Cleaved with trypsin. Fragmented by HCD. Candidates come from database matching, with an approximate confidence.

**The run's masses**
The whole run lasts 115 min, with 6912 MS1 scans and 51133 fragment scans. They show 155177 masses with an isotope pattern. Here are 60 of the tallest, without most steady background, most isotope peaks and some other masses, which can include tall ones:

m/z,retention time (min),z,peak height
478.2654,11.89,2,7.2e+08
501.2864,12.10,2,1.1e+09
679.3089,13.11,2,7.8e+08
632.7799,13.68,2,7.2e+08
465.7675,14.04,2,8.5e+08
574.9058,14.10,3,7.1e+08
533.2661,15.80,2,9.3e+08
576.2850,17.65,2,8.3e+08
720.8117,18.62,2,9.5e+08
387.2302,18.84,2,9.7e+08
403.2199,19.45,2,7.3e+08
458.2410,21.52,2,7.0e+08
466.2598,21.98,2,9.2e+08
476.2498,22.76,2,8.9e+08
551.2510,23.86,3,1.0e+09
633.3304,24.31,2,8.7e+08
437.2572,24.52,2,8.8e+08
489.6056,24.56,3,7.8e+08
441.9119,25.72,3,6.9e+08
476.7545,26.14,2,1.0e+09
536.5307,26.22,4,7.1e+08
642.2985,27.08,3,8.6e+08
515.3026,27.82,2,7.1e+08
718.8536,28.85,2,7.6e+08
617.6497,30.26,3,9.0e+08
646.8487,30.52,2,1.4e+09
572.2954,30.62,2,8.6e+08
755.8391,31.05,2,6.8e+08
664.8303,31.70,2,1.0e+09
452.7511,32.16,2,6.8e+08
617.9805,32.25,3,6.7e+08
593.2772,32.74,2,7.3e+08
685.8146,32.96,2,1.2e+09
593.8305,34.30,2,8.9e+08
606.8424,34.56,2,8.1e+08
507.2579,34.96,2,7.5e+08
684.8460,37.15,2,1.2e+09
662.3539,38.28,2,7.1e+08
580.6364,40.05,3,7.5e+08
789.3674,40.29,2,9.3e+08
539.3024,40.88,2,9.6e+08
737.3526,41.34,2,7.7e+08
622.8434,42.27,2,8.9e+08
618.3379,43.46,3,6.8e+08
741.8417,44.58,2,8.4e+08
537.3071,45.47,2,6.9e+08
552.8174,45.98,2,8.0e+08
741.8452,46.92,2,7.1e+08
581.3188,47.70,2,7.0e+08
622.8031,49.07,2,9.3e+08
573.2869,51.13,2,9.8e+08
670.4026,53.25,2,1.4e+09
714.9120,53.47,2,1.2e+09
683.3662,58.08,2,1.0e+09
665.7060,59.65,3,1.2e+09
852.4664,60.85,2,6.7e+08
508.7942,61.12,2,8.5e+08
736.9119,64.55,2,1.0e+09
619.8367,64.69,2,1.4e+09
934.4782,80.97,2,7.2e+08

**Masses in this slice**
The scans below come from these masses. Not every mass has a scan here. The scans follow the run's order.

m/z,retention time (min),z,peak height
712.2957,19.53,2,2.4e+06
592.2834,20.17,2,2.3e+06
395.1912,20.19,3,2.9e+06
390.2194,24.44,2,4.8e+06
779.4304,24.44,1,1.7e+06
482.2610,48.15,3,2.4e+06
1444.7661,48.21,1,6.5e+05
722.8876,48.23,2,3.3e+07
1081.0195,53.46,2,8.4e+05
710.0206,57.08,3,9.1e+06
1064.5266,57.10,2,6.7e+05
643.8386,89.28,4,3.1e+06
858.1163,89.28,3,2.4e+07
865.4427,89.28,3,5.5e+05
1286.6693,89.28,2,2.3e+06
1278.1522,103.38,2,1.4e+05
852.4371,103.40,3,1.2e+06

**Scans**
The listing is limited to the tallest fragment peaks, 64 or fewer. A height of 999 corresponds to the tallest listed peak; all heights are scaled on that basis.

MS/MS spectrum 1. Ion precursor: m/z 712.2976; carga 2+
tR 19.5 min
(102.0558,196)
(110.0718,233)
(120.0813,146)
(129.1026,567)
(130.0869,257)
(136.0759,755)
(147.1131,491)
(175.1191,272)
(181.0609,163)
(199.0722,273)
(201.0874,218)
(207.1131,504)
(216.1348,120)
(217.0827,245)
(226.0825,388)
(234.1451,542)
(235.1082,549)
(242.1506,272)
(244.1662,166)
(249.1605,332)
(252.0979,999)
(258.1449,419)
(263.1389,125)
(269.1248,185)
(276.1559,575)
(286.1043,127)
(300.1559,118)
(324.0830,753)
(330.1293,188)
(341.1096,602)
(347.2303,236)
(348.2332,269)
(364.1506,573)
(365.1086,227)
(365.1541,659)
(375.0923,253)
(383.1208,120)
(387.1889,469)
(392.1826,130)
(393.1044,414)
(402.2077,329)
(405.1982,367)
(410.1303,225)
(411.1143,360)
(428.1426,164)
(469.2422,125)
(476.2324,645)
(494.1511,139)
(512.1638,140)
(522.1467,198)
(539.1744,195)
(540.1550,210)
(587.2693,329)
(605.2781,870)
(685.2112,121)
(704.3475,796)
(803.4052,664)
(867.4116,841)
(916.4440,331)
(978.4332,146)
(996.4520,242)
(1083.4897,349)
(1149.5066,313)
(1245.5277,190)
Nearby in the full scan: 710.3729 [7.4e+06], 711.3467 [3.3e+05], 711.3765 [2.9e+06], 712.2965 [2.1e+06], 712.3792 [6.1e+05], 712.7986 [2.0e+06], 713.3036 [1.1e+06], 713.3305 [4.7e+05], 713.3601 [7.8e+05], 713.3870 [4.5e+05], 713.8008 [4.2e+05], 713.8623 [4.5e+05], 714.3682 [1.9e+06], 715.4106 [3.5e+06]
Candidates, best first:
1. N(-nh3)QDSEYVEAEEK - 55%
2. NQ(-nh3)DSEYVEAEEK - 20%
Ions assigned, taking the likeliest candidate: 102.0558 = imm E | 129.1026 = y1-18 | 130.0869 = y1-17 | 136.0759 = imm Y | 147.1131 = y1 | 199.0722 = int SE-18 | 201.0874 = int EA | 217.0827 = int SE | 226.0825 = b2 | 258.1449 = y2-18 | 263.1389 = int YV | 276.1559 = y2 | 300.1559 = int VEA | 324.0830 = b3-17 | 330.1293 = int EAE | 341.1096 = b3 | 387.1889 = y3-18 | 392.1826 = int EYV | 405.1982 = y3 | 410.1303 = b4-18 | 411.1143 = b4-17 | 428.1426 = b4 | 476.2324 = y4 | 539.1744 = b5-18 | 540.1550 = b5-17 | 587.2693 = y5-18 | 605.2781 = y5 | 704.3475 = y6 | 867.4116 = y7 | 996.4520 = y8 | 1083.4897 = y9

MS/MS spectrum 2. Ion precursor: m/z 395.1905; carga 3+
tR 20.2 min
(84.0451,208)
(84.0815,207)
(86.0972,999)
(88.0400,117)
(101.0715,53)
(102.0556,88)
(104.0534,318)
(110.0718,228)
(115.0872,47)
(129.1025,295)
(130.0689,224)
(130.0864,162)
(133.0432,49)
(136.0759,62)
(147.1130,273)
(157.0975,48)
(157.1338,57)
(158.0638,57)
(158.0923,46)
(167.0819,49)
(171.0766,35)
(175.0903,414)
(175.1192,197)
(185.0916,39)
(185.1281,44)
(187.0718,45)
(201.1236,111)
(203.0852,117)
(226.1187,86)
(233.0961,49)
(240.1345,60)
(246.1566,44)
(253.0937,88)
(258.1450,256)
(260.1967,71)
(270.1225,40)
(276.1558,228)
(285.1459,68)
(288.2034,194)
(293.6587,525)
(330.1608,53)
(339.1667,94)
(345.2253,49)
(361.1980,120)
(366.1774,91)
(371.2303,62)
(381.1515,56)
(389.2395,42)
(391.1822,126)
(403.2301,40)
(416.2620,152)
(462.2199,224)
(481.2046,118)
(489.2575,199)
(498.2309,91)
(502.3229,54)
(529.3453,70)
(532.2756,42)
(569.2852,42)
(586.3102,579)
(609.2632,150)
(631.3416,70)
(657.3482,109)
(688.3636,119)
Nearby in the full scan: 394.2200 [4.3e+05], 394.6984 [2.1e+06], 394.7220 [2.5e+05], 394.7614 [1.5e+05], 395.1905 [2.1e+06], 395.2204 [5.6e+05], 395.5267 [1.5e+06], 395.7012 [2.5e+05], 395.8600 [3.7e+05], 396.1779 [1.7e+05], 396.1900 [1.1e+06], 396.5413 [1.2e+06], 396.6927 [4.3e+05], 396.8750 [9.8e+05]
Candidates, best first:
1. DLHDQLADEK - 99%
Ions assigned: 84.0451 = imm E-18 | 84.0815 = imm K-17 | 86.0972 = imm L/I | 88.0400 = a1 | 101.0715 = imm Q | 102.0556 = imm E | 110.0718 = imm H | 129.1025 = y1-18 | 130.0689 = y2-17^2 | 130.0864 = y1-17 | 147.1130 = y1 | 201.1236 = a2 | 258.1450 = y2-18 | 276.1558 = y2 | 366.1774 = b3 | 381.1515 = int HDQ | 391.1822 = y3 | 462.2199 = y4 | 481.2046 = b4 | 609.2632 = b5

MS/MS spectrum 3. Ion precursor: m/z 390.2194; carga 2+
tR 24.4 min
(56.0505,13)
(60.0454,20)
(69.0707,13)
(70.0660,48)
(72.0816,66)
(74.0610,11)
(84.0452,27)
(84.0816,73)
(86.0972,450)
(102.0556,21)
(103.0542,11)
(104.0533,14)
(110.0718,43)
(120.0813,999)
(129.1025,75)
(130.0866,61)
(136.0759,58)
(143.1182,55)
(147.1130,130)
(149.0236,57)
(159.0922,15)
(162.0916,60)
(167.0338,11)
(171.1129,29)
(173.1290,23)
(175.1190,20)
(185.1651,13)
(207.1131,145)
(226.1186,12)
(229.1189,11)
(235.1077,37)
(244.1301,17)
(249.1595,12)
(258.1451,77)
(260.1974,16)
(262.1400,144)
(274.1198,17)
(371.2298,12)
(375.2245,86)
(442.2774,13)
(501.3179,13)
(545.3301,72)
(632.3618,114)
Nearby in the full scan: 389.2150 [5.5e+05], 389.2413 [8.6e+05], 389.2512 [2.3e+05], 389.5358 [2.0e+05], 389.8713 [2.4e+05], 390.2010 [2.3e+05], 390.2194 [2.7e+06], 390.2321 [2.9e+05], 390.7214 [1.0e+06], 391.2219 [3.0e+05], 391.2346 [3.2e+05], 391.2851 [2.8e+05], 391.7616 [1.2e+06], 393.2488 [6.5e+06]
Candidates, best first:
1. FSGIIDK - 99%
Ions assigned: 60.0454 = imm S | 84.0816 = imm K-17 | 86.0972 = imm L/I | 120.0813 = imm F | 129.1025 = y1-18 | 130.0866 = y1-17 | 143.1182 = int GI-28 | 147.1130 = y1 | 171.1129 = int GI | 207.1131 = a2 | 229.1189 = int ID | 235.1077 = b2 | 244.1301 = y2-18 | 258.1451 = int SGI | 262.1400 = y2 | 274.1198 = b3-18 | 371.2298 = int SGII | 375.2245 = y3 | 545.3301 = y5 | 632.3618 = y6

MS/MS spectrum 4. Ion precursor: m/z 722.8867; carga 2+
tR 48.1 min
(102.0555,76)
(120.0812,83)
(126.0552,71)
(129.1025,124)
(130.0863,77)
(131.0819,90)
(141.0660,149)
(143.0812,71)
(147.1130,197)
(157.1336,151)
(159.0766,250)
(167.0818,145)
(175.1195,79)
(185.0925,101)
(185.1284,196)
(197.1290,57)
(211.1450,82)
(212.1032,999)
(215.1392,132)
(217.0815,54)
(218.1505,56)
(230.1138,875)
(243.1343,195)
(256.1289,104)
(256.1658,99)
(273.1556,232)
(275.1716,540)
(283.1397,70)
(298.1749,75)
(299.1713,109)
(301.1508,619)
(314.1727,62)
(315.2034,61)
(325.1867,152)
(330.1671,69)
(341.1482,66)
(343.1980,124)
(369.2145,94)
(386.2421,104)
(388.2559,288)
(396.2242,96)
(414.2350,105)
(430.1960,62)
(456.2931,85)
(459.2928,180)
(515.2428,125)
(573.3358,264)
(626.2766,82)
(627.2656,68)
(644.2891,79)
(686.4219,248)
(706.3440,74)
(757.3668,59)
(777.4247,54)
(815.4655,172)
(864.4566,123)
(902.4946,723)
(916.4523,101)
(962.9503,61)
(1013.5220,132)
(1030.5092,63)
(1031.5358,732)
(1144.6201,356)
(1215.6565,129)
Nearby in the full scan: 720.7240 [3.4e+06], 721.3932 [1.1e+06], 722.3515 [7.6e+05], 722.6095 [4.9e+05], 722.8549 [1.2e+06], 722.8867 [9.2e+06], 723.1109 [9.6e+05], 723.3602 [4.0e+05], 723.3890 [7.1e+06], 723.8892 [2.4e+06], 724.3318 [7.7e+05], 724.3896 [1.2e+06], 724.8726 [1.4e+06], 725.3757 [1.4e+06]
Candidates, best first:
1. ASAALESELNAIGAK - 99%
Ions assigned: 102.0555 = imm E | 129.1025 = y1-18 | 130.0863 = y1-17 | 131.0819 = a2 | 141.0660 = b2-18 | 143.0812 = int AA | 147.1130 = y1 | 157.1336 = int AL-28 | 159.0766 = b2 | 185.1284 = int AL | 212.1032 = b3-18 | 215.1392 = int LE-28 | 217.0815 = int ES | 218.1505 = y2 | 230.1138 = b3 | 243.1343 = int LE | 256.1658 = int AAL | 273.1556 = a4 | 275.1716 = y3 | 283.1397 = b4-18 | 299.1713 = int LNA | 301.1508 = b4 | 314.1727 = int ALE | 330.1671 = int LES | 343.1980 = int SAAL | 386.2421 = a5 | 388.2559 = y4 | 396.2242 = b5-18 | 414.2350 = b5 | 459.2928 = y5 | 573.3358 = y6 | 686.4219 = y7 | 815.4655 = y8 | 902.4946 = y9 | 1013.5220 = y10-18 | 1031.5358 = y10 | 1144.6201 = y11 | 1215.6565 = y12

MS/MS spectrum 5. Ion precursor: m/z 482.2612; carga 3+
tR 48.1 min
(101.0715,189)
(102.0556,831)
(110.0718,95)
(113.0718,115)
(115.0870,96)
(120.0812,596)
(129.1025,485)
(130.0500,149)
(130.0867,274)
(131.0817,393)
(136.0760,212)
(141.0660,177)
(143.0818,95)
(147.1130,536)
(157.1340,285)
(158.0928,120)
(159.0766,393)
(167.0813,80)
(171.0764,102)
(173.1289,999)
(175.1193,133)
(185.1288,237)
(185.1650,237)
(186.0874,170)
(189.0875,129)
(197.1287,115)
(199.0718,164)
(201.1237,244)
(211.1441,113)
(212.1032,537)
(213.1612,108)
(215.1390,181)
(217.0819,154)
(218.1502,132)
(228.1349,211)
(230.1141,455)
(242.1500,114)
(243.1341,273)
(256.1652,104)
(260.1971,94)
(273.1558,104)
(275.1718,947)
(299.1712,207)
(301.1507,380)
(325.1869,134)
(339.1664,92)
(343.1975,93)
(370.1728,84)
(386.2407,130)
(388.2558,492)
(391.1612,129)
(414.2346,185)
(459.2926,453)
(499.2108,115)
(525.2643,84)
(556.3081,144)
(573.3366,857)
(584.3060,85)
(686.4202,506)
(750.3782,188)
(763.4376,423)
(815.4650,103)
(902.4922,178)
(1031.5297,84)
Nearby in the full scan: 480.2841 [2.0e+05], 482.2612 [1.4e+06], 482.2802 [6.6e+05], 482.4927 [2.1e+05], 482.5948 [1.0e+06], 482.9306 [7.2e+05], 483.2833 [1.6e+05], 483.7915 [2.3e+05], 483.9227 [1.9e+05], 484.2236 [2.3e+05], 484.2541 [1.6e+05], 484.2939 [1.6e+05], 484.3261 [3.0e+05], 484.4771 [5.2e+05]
The same neutral mass as scan 4, in a different charge state and at about the same time. Shared peaks include that scan's y3, y4, y5, y6, y7, y8, y9 and y10.
Candidates, best first:
1. ASAALESELNAIGAK - 99%
Ions assigned: 102.0556 = imm E | 115.0870 = int AA-28 | 129.1025 = y1-18 | 130.0867 = y1-17 | 131.0817 = a2 | 141.0660 = b2-18 | 143.0818 = int AA | 147.1130 = y1 | 157.1340 = int AL-28 | 158.0928 = int NA-28 | 159.0766 = b2 | 185.1288 = int AL | 186.0874 = int NA | 189.0875 = int ES-28 | 199.0718 = int ES-18 | 201.1237 = y2-17 | 212.1032 = b3-18 | 215.1390 = int LE-28 | 217.0819 = int ES | 218.1502 = y2 | 228.1349 = int LN | 230.1141 = b3 | 242.1500 = int AIG | 243.1341 = int LE | 256.1652 = int AAL | 273.1558 = a4 | 275.1718 = y3 | 299.1712 = int LNA | 301.1507 = b4 | 343.1975 = int SAAL | 386.2407 = a5 | 388.2558 = y4 | 414.2346 = b5 | 459.2926 = y5 | 525.2643 = b6-18 | 556.3081 = y6-17 | 573.3366 = y6 | 686.4202 = y7 | 815.4650 = y8 | 902.4922 = y9 | 1031.5297 = y10

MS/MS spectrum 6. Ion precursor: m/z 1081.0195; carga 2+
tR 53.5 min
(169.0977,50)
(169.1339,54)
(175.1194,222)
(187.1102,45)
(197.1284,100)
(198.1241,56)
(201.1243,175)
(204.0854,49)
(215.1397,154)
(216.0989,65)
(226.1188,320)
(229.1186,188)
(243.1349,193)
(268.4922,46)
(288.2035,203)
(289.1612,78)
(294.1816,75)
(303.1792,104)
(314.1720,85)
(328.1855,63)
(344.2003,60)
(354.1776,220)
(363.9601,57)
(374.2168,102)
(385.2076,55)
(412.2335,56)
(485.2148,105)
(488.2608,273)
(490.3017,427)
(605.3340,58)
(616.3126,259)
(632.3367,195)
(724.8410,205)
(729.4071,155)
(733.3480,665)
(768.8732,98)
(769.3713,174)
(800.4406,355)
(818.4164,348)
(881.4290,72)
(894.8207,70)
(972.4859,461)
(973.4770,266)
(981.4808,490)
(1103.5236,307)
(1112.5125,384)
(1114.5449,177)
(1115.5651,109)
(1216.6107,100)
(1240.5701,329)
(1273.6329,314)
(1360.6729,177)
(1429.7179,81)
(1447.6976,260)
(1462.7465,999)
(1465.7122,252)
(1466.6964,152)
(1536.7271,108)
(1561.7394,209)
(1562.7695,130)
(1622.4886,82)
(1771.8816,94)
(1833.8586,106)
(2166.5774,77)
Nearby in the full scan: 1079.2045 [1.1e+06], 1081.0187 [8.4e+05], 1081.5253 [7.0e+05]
Candidates, best first:
1. DLVGSQNSSGLMGDALQNAQR - 99%
Ions assigned: 175.1194 = y1 | 201.1243 = a2 | 229.1186 = b2 | 303.1792 = y2 | 328.1855 = b3 | 374.2168 = y3 | 385.2076 = b4 | 488.2608 = y4 | 616.3126 = y5 | 729.4071 = y6 | 800.4406 = y7 | 972.4859 = y9 | 1103.5236 = y10 | 1216.6107 = y11 | 1273.6329 = y12 | 1360.6729 = y13 | 1447.6976 = y14 | 1561.7394 = y15 | 1833.8586 = y18

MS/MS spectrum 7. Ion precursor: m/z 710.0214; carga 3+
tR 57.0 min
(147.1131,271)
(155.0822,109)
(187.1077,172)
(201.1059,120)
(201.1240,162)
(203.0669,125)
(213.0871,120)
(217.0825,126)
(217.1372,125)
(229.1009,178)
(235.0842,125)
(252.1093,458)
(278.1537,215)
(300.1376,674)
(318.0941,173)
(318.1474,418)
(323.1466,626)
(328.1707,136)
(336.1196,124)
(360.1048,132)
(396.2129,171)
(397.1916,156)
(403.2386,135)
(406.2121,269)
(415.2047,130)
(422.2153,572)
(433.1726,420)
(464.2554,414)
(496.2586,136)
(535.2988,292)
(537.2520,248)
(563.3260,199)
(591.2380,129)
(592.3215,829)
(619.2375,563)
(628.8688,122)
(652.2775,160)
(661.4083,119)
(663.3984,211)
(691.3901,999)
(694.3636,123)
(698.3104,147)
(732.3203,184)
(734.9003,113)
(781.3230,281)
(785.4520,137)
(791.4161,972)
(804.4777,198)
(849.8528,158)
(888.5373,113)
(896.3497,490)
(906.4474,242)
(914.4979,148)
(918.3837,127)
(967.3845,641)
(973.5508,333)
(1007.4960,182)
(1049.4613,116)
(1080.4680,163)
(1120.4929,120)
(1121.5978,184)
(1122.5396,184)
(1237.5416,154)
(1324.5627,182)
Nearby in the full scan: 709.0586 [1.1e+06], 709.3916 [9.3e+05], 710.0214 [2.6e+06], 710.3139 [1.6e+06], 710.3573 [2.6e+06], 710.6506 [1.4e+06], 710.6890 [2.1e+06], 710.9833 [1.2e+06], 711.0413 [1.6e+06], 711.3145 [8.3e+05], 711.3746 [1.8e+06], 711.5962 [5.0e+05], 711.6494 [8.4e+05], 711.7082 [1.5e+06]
Candidates, best first:
1. NHAVIGVLSDDTDPMVSVMK - 99%
Ions assigned: 147.1131 = y1 | 187.1077 = int VS | 201.1059 = int PM-28 | 201.1240 = int LS | 203.0669 = int SD | 213.0871 = int DP | 217.0825 = int DT | 229.1009 = int PM | 235.0842 = b2-17 | 252.1093 = b2 | 278.1537 = y2 | 300.1376 = int MVS-18 | 318.0941 = int SDD | 318.1474 = int MVS | 323.1466 = b3 | 328.1707 = int PMV | 396.2129 = y7^2 | 415.2047 = int PMVS | 422.2153 = b4 | 464.2554 = y4 | 535.2988 = b5 | 563.3260 = y5 | 592.3215 = b6 | 663.3984 = a7 | 691.3901 = b7 | 694.3636 = y6 | 791.4161 = y7 | 804.4777 = b8 | 906.4474 = y8 | 1007.4960 = y9 | 1237.5416 = y11

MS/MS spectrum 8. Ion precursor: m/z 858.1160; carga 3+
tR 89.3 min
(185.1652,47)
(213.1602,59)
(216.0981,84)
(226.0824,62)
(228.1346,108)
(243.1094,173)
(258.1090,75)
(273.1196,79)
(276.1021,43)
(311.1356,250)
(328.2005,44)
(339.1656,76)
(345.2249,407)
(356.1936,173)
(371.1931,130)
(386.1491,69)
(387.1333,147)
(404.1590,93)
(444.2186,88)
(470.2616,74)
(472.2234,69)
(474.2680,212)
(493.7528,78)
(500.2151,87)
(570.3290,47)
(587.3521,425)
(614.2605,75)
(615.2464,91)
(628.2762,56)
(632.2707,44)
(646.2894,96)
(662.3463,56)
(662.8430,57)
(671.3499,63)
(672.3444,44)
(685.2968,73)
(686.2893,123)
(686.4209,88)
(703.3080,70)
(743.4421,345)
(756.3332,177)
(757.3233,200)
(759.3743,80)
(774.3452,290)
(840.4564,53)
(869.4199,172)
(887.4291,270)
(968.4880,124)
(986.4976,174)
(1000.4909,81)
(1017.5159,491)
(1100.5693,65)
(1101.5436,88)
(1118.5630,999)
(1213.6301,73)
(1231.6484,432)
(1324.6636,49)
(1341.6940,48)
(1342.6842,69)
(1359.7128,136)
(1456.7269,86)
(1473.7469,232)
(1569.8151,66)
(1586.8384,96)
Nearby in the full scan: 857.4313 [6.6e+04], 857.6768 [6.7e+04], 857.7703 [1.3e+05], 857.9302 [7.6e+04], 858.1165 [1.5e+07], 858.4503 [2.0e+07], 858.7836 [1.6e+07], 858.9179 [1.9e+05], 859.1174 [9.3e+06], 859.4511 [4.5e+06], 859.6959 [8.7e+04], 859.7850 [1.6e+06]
Candidates, best first:
1. QSGMIDAALVLNQLTC(cam)NGVLEGIR - 99%
Ions assigned: 185.1652 = int LV-28 | 213.1602 = int LV | 216.0981 = b2 | 228.1346 = int LN | 243.1094 = int NQ | 258.1090 = int DAA | 273.1196 = b3 | 276.1021 = int SGM | 328.2005 = y3-17 | 345.2249 = y3 | 356.1936 = int LNQ | 371.1931 = int IDAA | 386.1491 = b4-18 | 387.1333 = b4-17 | 404.1590 = b4 | 474.2680 = y4 | 500.2151 = b5-17 | 570.3290 = y5-17 | 587.3521 = y5 | 614.2605 = b6-18 | 615.2464 = b6-17 | 632.2707 = b6 | 671.3499 = y12-18^2 | 685.2968 = b7-18 | 686.4209 = y6 | 703.3080 = b7 | 743.4421 = y7 | 756.3332 = b8-18 | 757.3233 = b8-17 | 774.3452 = b8 | 840.4564 = y8-17 | 869.4199 = b9-18 | 887.4291 = b9 | 968.4880 = b10-18 | 986.4976 = b10 | 1000.4909 = y9-17 | 1017.5159 = y9 | 1101.5436 = y10-17 | 1118.5630 = y10 | 1213.6301 = b12 | 1231.6484 = y11 | 1324.6636 = b13-17 | 1341.6940 = b13 | 1342.6842 = y12-17 | 1359.7128 = y12 | 1456.7269 = y13-17 | 1473.7469 = y13 | 1569.8151 = y14-17 | 1586.8384 = y14

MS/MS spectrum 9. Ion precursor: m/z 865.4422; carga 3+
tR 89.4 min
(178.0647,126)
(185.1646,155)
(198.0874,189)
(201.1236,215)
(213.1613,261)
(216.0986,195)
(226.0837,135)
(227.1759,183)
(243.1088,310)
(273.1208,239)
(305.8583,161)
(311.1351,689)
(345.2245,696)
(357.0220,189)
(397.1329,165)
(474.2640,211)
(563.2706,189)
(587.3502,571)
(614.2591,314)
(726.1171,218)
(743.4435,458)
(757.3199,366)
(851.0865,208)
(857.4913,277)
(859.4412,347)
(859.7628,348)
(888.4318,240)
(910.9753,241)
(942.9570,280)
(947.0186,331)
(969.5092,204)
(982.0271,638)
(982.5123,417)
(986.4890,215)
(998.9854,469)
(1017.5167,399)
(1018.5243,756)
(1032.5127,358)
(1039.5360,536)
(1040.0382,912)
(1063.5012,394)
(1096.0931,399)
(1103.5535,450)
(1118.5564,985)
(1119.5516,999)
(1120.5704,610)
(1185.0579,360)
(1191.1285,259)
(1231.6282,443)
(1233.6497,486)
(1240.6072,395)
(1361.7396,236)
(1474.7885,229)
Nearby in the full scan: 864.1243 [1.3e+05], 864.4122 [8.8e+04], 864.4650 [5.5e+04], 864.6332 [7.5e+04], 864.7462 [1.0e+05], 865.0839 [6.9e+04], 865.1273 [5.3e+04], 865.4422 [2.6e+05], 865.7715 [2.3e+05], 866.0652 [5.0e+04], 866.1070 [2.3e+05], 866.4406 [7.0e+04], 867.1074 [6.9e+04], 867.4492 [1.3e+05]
Candidates, best first: not identified

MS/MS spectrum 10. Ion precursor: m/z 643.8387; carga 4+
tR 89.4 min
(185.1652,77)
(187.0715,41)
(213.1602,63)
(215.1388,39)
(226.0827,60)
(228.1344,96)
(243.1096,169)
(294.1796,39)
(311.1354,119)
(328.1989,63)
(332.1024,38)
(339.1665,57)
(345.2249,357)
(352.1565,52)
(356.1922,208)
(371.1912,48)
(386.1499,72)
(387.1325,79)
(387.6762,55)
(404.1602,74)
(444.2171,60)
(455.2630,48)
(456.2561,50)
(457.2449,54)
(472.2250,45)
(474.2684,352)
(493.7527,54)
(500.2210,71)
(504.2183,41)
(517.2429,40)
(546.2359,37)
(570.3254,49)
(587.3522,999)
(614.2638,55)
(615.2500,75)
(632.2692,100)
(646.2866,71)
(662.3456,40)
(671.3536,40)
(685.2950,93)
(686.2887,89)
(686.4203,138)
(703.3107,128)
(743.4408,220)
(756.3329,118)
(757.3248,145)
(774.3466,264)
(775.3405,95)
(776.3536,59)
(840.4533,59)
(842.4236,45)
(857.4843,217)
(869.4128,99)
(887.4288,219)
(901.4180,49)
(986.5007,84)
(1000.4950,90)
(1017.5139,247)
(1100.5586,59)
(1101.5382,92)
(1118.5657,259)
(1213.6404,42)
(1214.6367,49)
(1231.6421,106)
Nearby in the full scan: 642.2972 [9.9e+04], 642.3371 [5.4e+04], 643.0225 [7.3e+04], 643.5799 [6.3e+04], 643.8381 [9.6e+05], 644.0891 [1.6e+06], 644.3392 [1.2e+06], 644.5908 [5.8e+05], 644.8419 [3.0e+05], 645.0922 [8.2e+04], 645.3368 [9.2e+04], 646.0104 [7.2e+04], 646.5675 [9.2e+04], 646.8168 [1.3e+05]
Same neutral mass as scan 8, at another charge and at about the same time. The peaks in common include that scan's y3, y4, y5, y6, y7, y9, y10 and y11.
Candidates, best first:
1. QSGMIDAALVLNQLTC(cam)NGVLEGIR - 99%
Ions assigned: 185.1652 = int LV-28 | 187.0715 = int DA | 213.1602 = int LV | 215.1388 = int LT | 228.1344 = int LN | 243.1096 = int NQ | 294.1796 = y5^2 | 328.1989 = y3-17 | 332.1024 = int C(cam)NG | 345.2249 = y3 | 356.1922 = int LNQ | 371.1912 = int IDAA | 386.1499 = b4-18 | 387.1325 = b4-17 | 404.1602 = b4 | 455.2630 = int VLNQ | 456.2561 = y4-18 | 457.2449 = y4-17 | 474.2684 = y4 | 500.2210 = b5-17 | 517.2429 = b5 | 570.3254 = y5-17 | 587.3522 = y5 | 614.2638 = b6-18 | 615.2500 = b6-17 | 632.2692 = b6 | 671.3536 = y12-18^2 | 685.2950 = b7-18 | 686.2887 = b7-17 | 686.4203 = y6 | 703.3107 = b7 | 743.4408 = y7 | 756.3329 = b8-18 | 757.3248 = b8-17 | 774.3466 = b8 | 840.4533 = y8-17 | 857.4843 = y8 | 869.4128 = b9-18 | 887.4288 = b9 | 986.5007 = b10 | 1000.4950 = y9-17 | 1017.5139 = y9 | 1100.5586 = y10-18 | 1101.5382 = y10-17 | 1118.5657 = y10 | 1231.6421 = y11

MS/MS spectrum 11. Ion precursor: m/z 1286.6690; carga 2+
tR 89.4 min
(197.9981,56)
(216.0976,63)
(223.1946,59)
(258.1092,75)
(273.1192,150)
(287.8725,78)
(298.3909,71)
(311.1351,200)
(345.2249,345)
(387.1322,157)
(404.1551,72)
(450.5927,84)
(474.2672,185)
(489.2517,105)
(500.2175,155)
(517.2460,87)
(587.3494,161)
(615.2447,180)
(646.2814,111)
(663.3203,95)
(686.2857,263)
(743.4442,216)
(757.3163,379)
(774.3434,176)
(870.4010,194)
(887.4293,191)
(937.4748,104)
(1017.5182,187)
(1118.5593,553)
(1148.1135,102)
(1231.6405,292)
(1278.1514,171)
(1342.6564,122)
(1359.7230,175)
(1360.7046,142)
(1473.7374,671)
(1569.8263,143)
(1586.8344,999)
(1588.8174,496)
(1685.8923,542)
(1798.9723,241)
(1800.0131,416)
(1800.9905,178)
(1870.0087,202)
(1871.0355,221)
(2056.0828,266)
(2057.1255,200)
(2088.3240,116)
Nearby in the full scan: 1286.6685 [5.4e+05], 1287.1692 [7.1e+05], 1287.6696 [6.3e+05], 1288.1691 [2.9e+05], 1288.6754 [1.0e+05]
Same neutral mass as scan 10, at another charge and at about the same time. Shared peaks include that scan's b9, y3, y4, y5, y7, y9, y10 and y11.
Candidates, best first:
1. QSGMIDAALVLNQLTC(cam)NGVLEGIR - 99%
Ions assigned: 216.0976 = b2 | 258.1092 = int DAA | 273.1192 = b3 | 345.2249 = y3 | 387.1322 = b4-17 | 404.1551 = b4 | 474.2672 = y4 | 489.2517 = a5 | 500.2175 = b5-17 | 517.2460 = b5 | 587.3494 = y5 | 615.2447 = b6-17 | 686.2857 = b7-17 | 743.4442 = y7 | 757.3163 = b8-17 | 774.3434 = b8 | 870.4010 = b9-17 | 887.4293 = b9 | 1017.5182 = y9 | 1118.5593 = y10 | 1231.6405 = y11 | 1278.1514 = prec-17^2 | 1342.6564 = y12-17 | 1359.7230 = y12 | 1473.7374 = y13 | 1569.8263 = y14-17 | 1586.8344 = y14 | 1685.8923 = y15 | 1798.9723 = y16 | 1870.0087 = y17 | 2056.0828 = y19

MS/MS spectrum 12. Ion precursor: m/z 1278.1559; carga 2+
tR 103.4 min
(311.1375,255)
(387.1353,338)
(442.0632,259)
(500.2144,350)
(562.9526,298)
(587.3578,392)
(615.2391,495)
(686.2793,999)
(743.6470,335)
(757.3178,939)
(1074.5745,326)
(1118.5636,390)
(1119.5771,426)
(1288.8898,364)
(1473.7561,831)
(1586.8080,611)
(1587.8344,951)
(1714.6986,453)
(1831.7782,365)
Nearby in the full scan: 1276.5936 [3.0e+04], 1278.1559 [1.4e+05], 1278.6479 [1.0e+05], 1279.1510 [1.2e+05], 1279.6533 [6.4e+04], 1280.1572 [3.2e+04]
Relative to scan 11, this peptide measures about 17.03 Da lighter. Recurring here: that scan's y5, y10, y13 and y14. Shifted by that mass: scan 11's b4 to 387.1353, b5 to 500.2144, b8 to 757.3178.
Candidates, best first:
1. (pyro)-QSGMIDAALVLNQLTC(cam)NGVLEGIR - 90%
Ions assigned: 387.1353 = b4 | 500.2144 = b5 | 587.3578 = y5 | 615.2391 = b6 | 686.2793 = b7 | 757.3178 = b8 | 1118.5636 = y10 | 1473.7561 = y13 | 1586.8080 = y14

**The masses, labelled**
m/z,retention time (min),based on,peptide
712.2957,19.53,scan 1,N(-nh3)QDSEYVEAEEK (uncertain)
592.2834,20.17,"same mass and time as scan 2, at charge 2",DLHDQLADEK
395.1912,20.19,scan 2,DLHDQLADEK
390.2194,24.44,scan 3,FSGIIDK
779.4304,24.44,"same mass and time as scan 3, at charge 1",FSGIIDK
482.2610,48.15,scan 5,ASAALESELNAIGAK
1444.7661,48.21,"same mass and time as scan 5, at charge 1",ASAALESELNAIGAK
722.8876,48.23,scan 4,ASAALESELNAIGAK
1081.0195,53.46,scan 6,DLVGSQNSSGLMGDALQNAQR
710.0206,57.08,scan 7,NHAVIGVLSDDTDPMVSVMK
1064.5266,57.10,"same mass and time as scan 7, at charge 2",NHAVIGVLSDDTDPMVSVMK
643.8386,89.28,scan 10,QSGMIDAALVLNQLTC(cam)NGVLEGIR
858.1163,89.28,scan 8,QSGMIDAALVLNQLTC(cam)NGVLEGIR
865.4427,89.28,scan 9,unknown
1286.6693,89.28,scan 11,QSGMIDAALVLNQLTC(cam)NGVLEGIR
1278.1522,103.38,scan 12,(pyro)-QSGMIDAALVLNQLTC(cam)NGVLEGIR
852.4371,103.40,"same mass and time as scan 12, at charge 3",(pyro)-QSGMIDAALVLNQLTC(cam)NGVLEGIR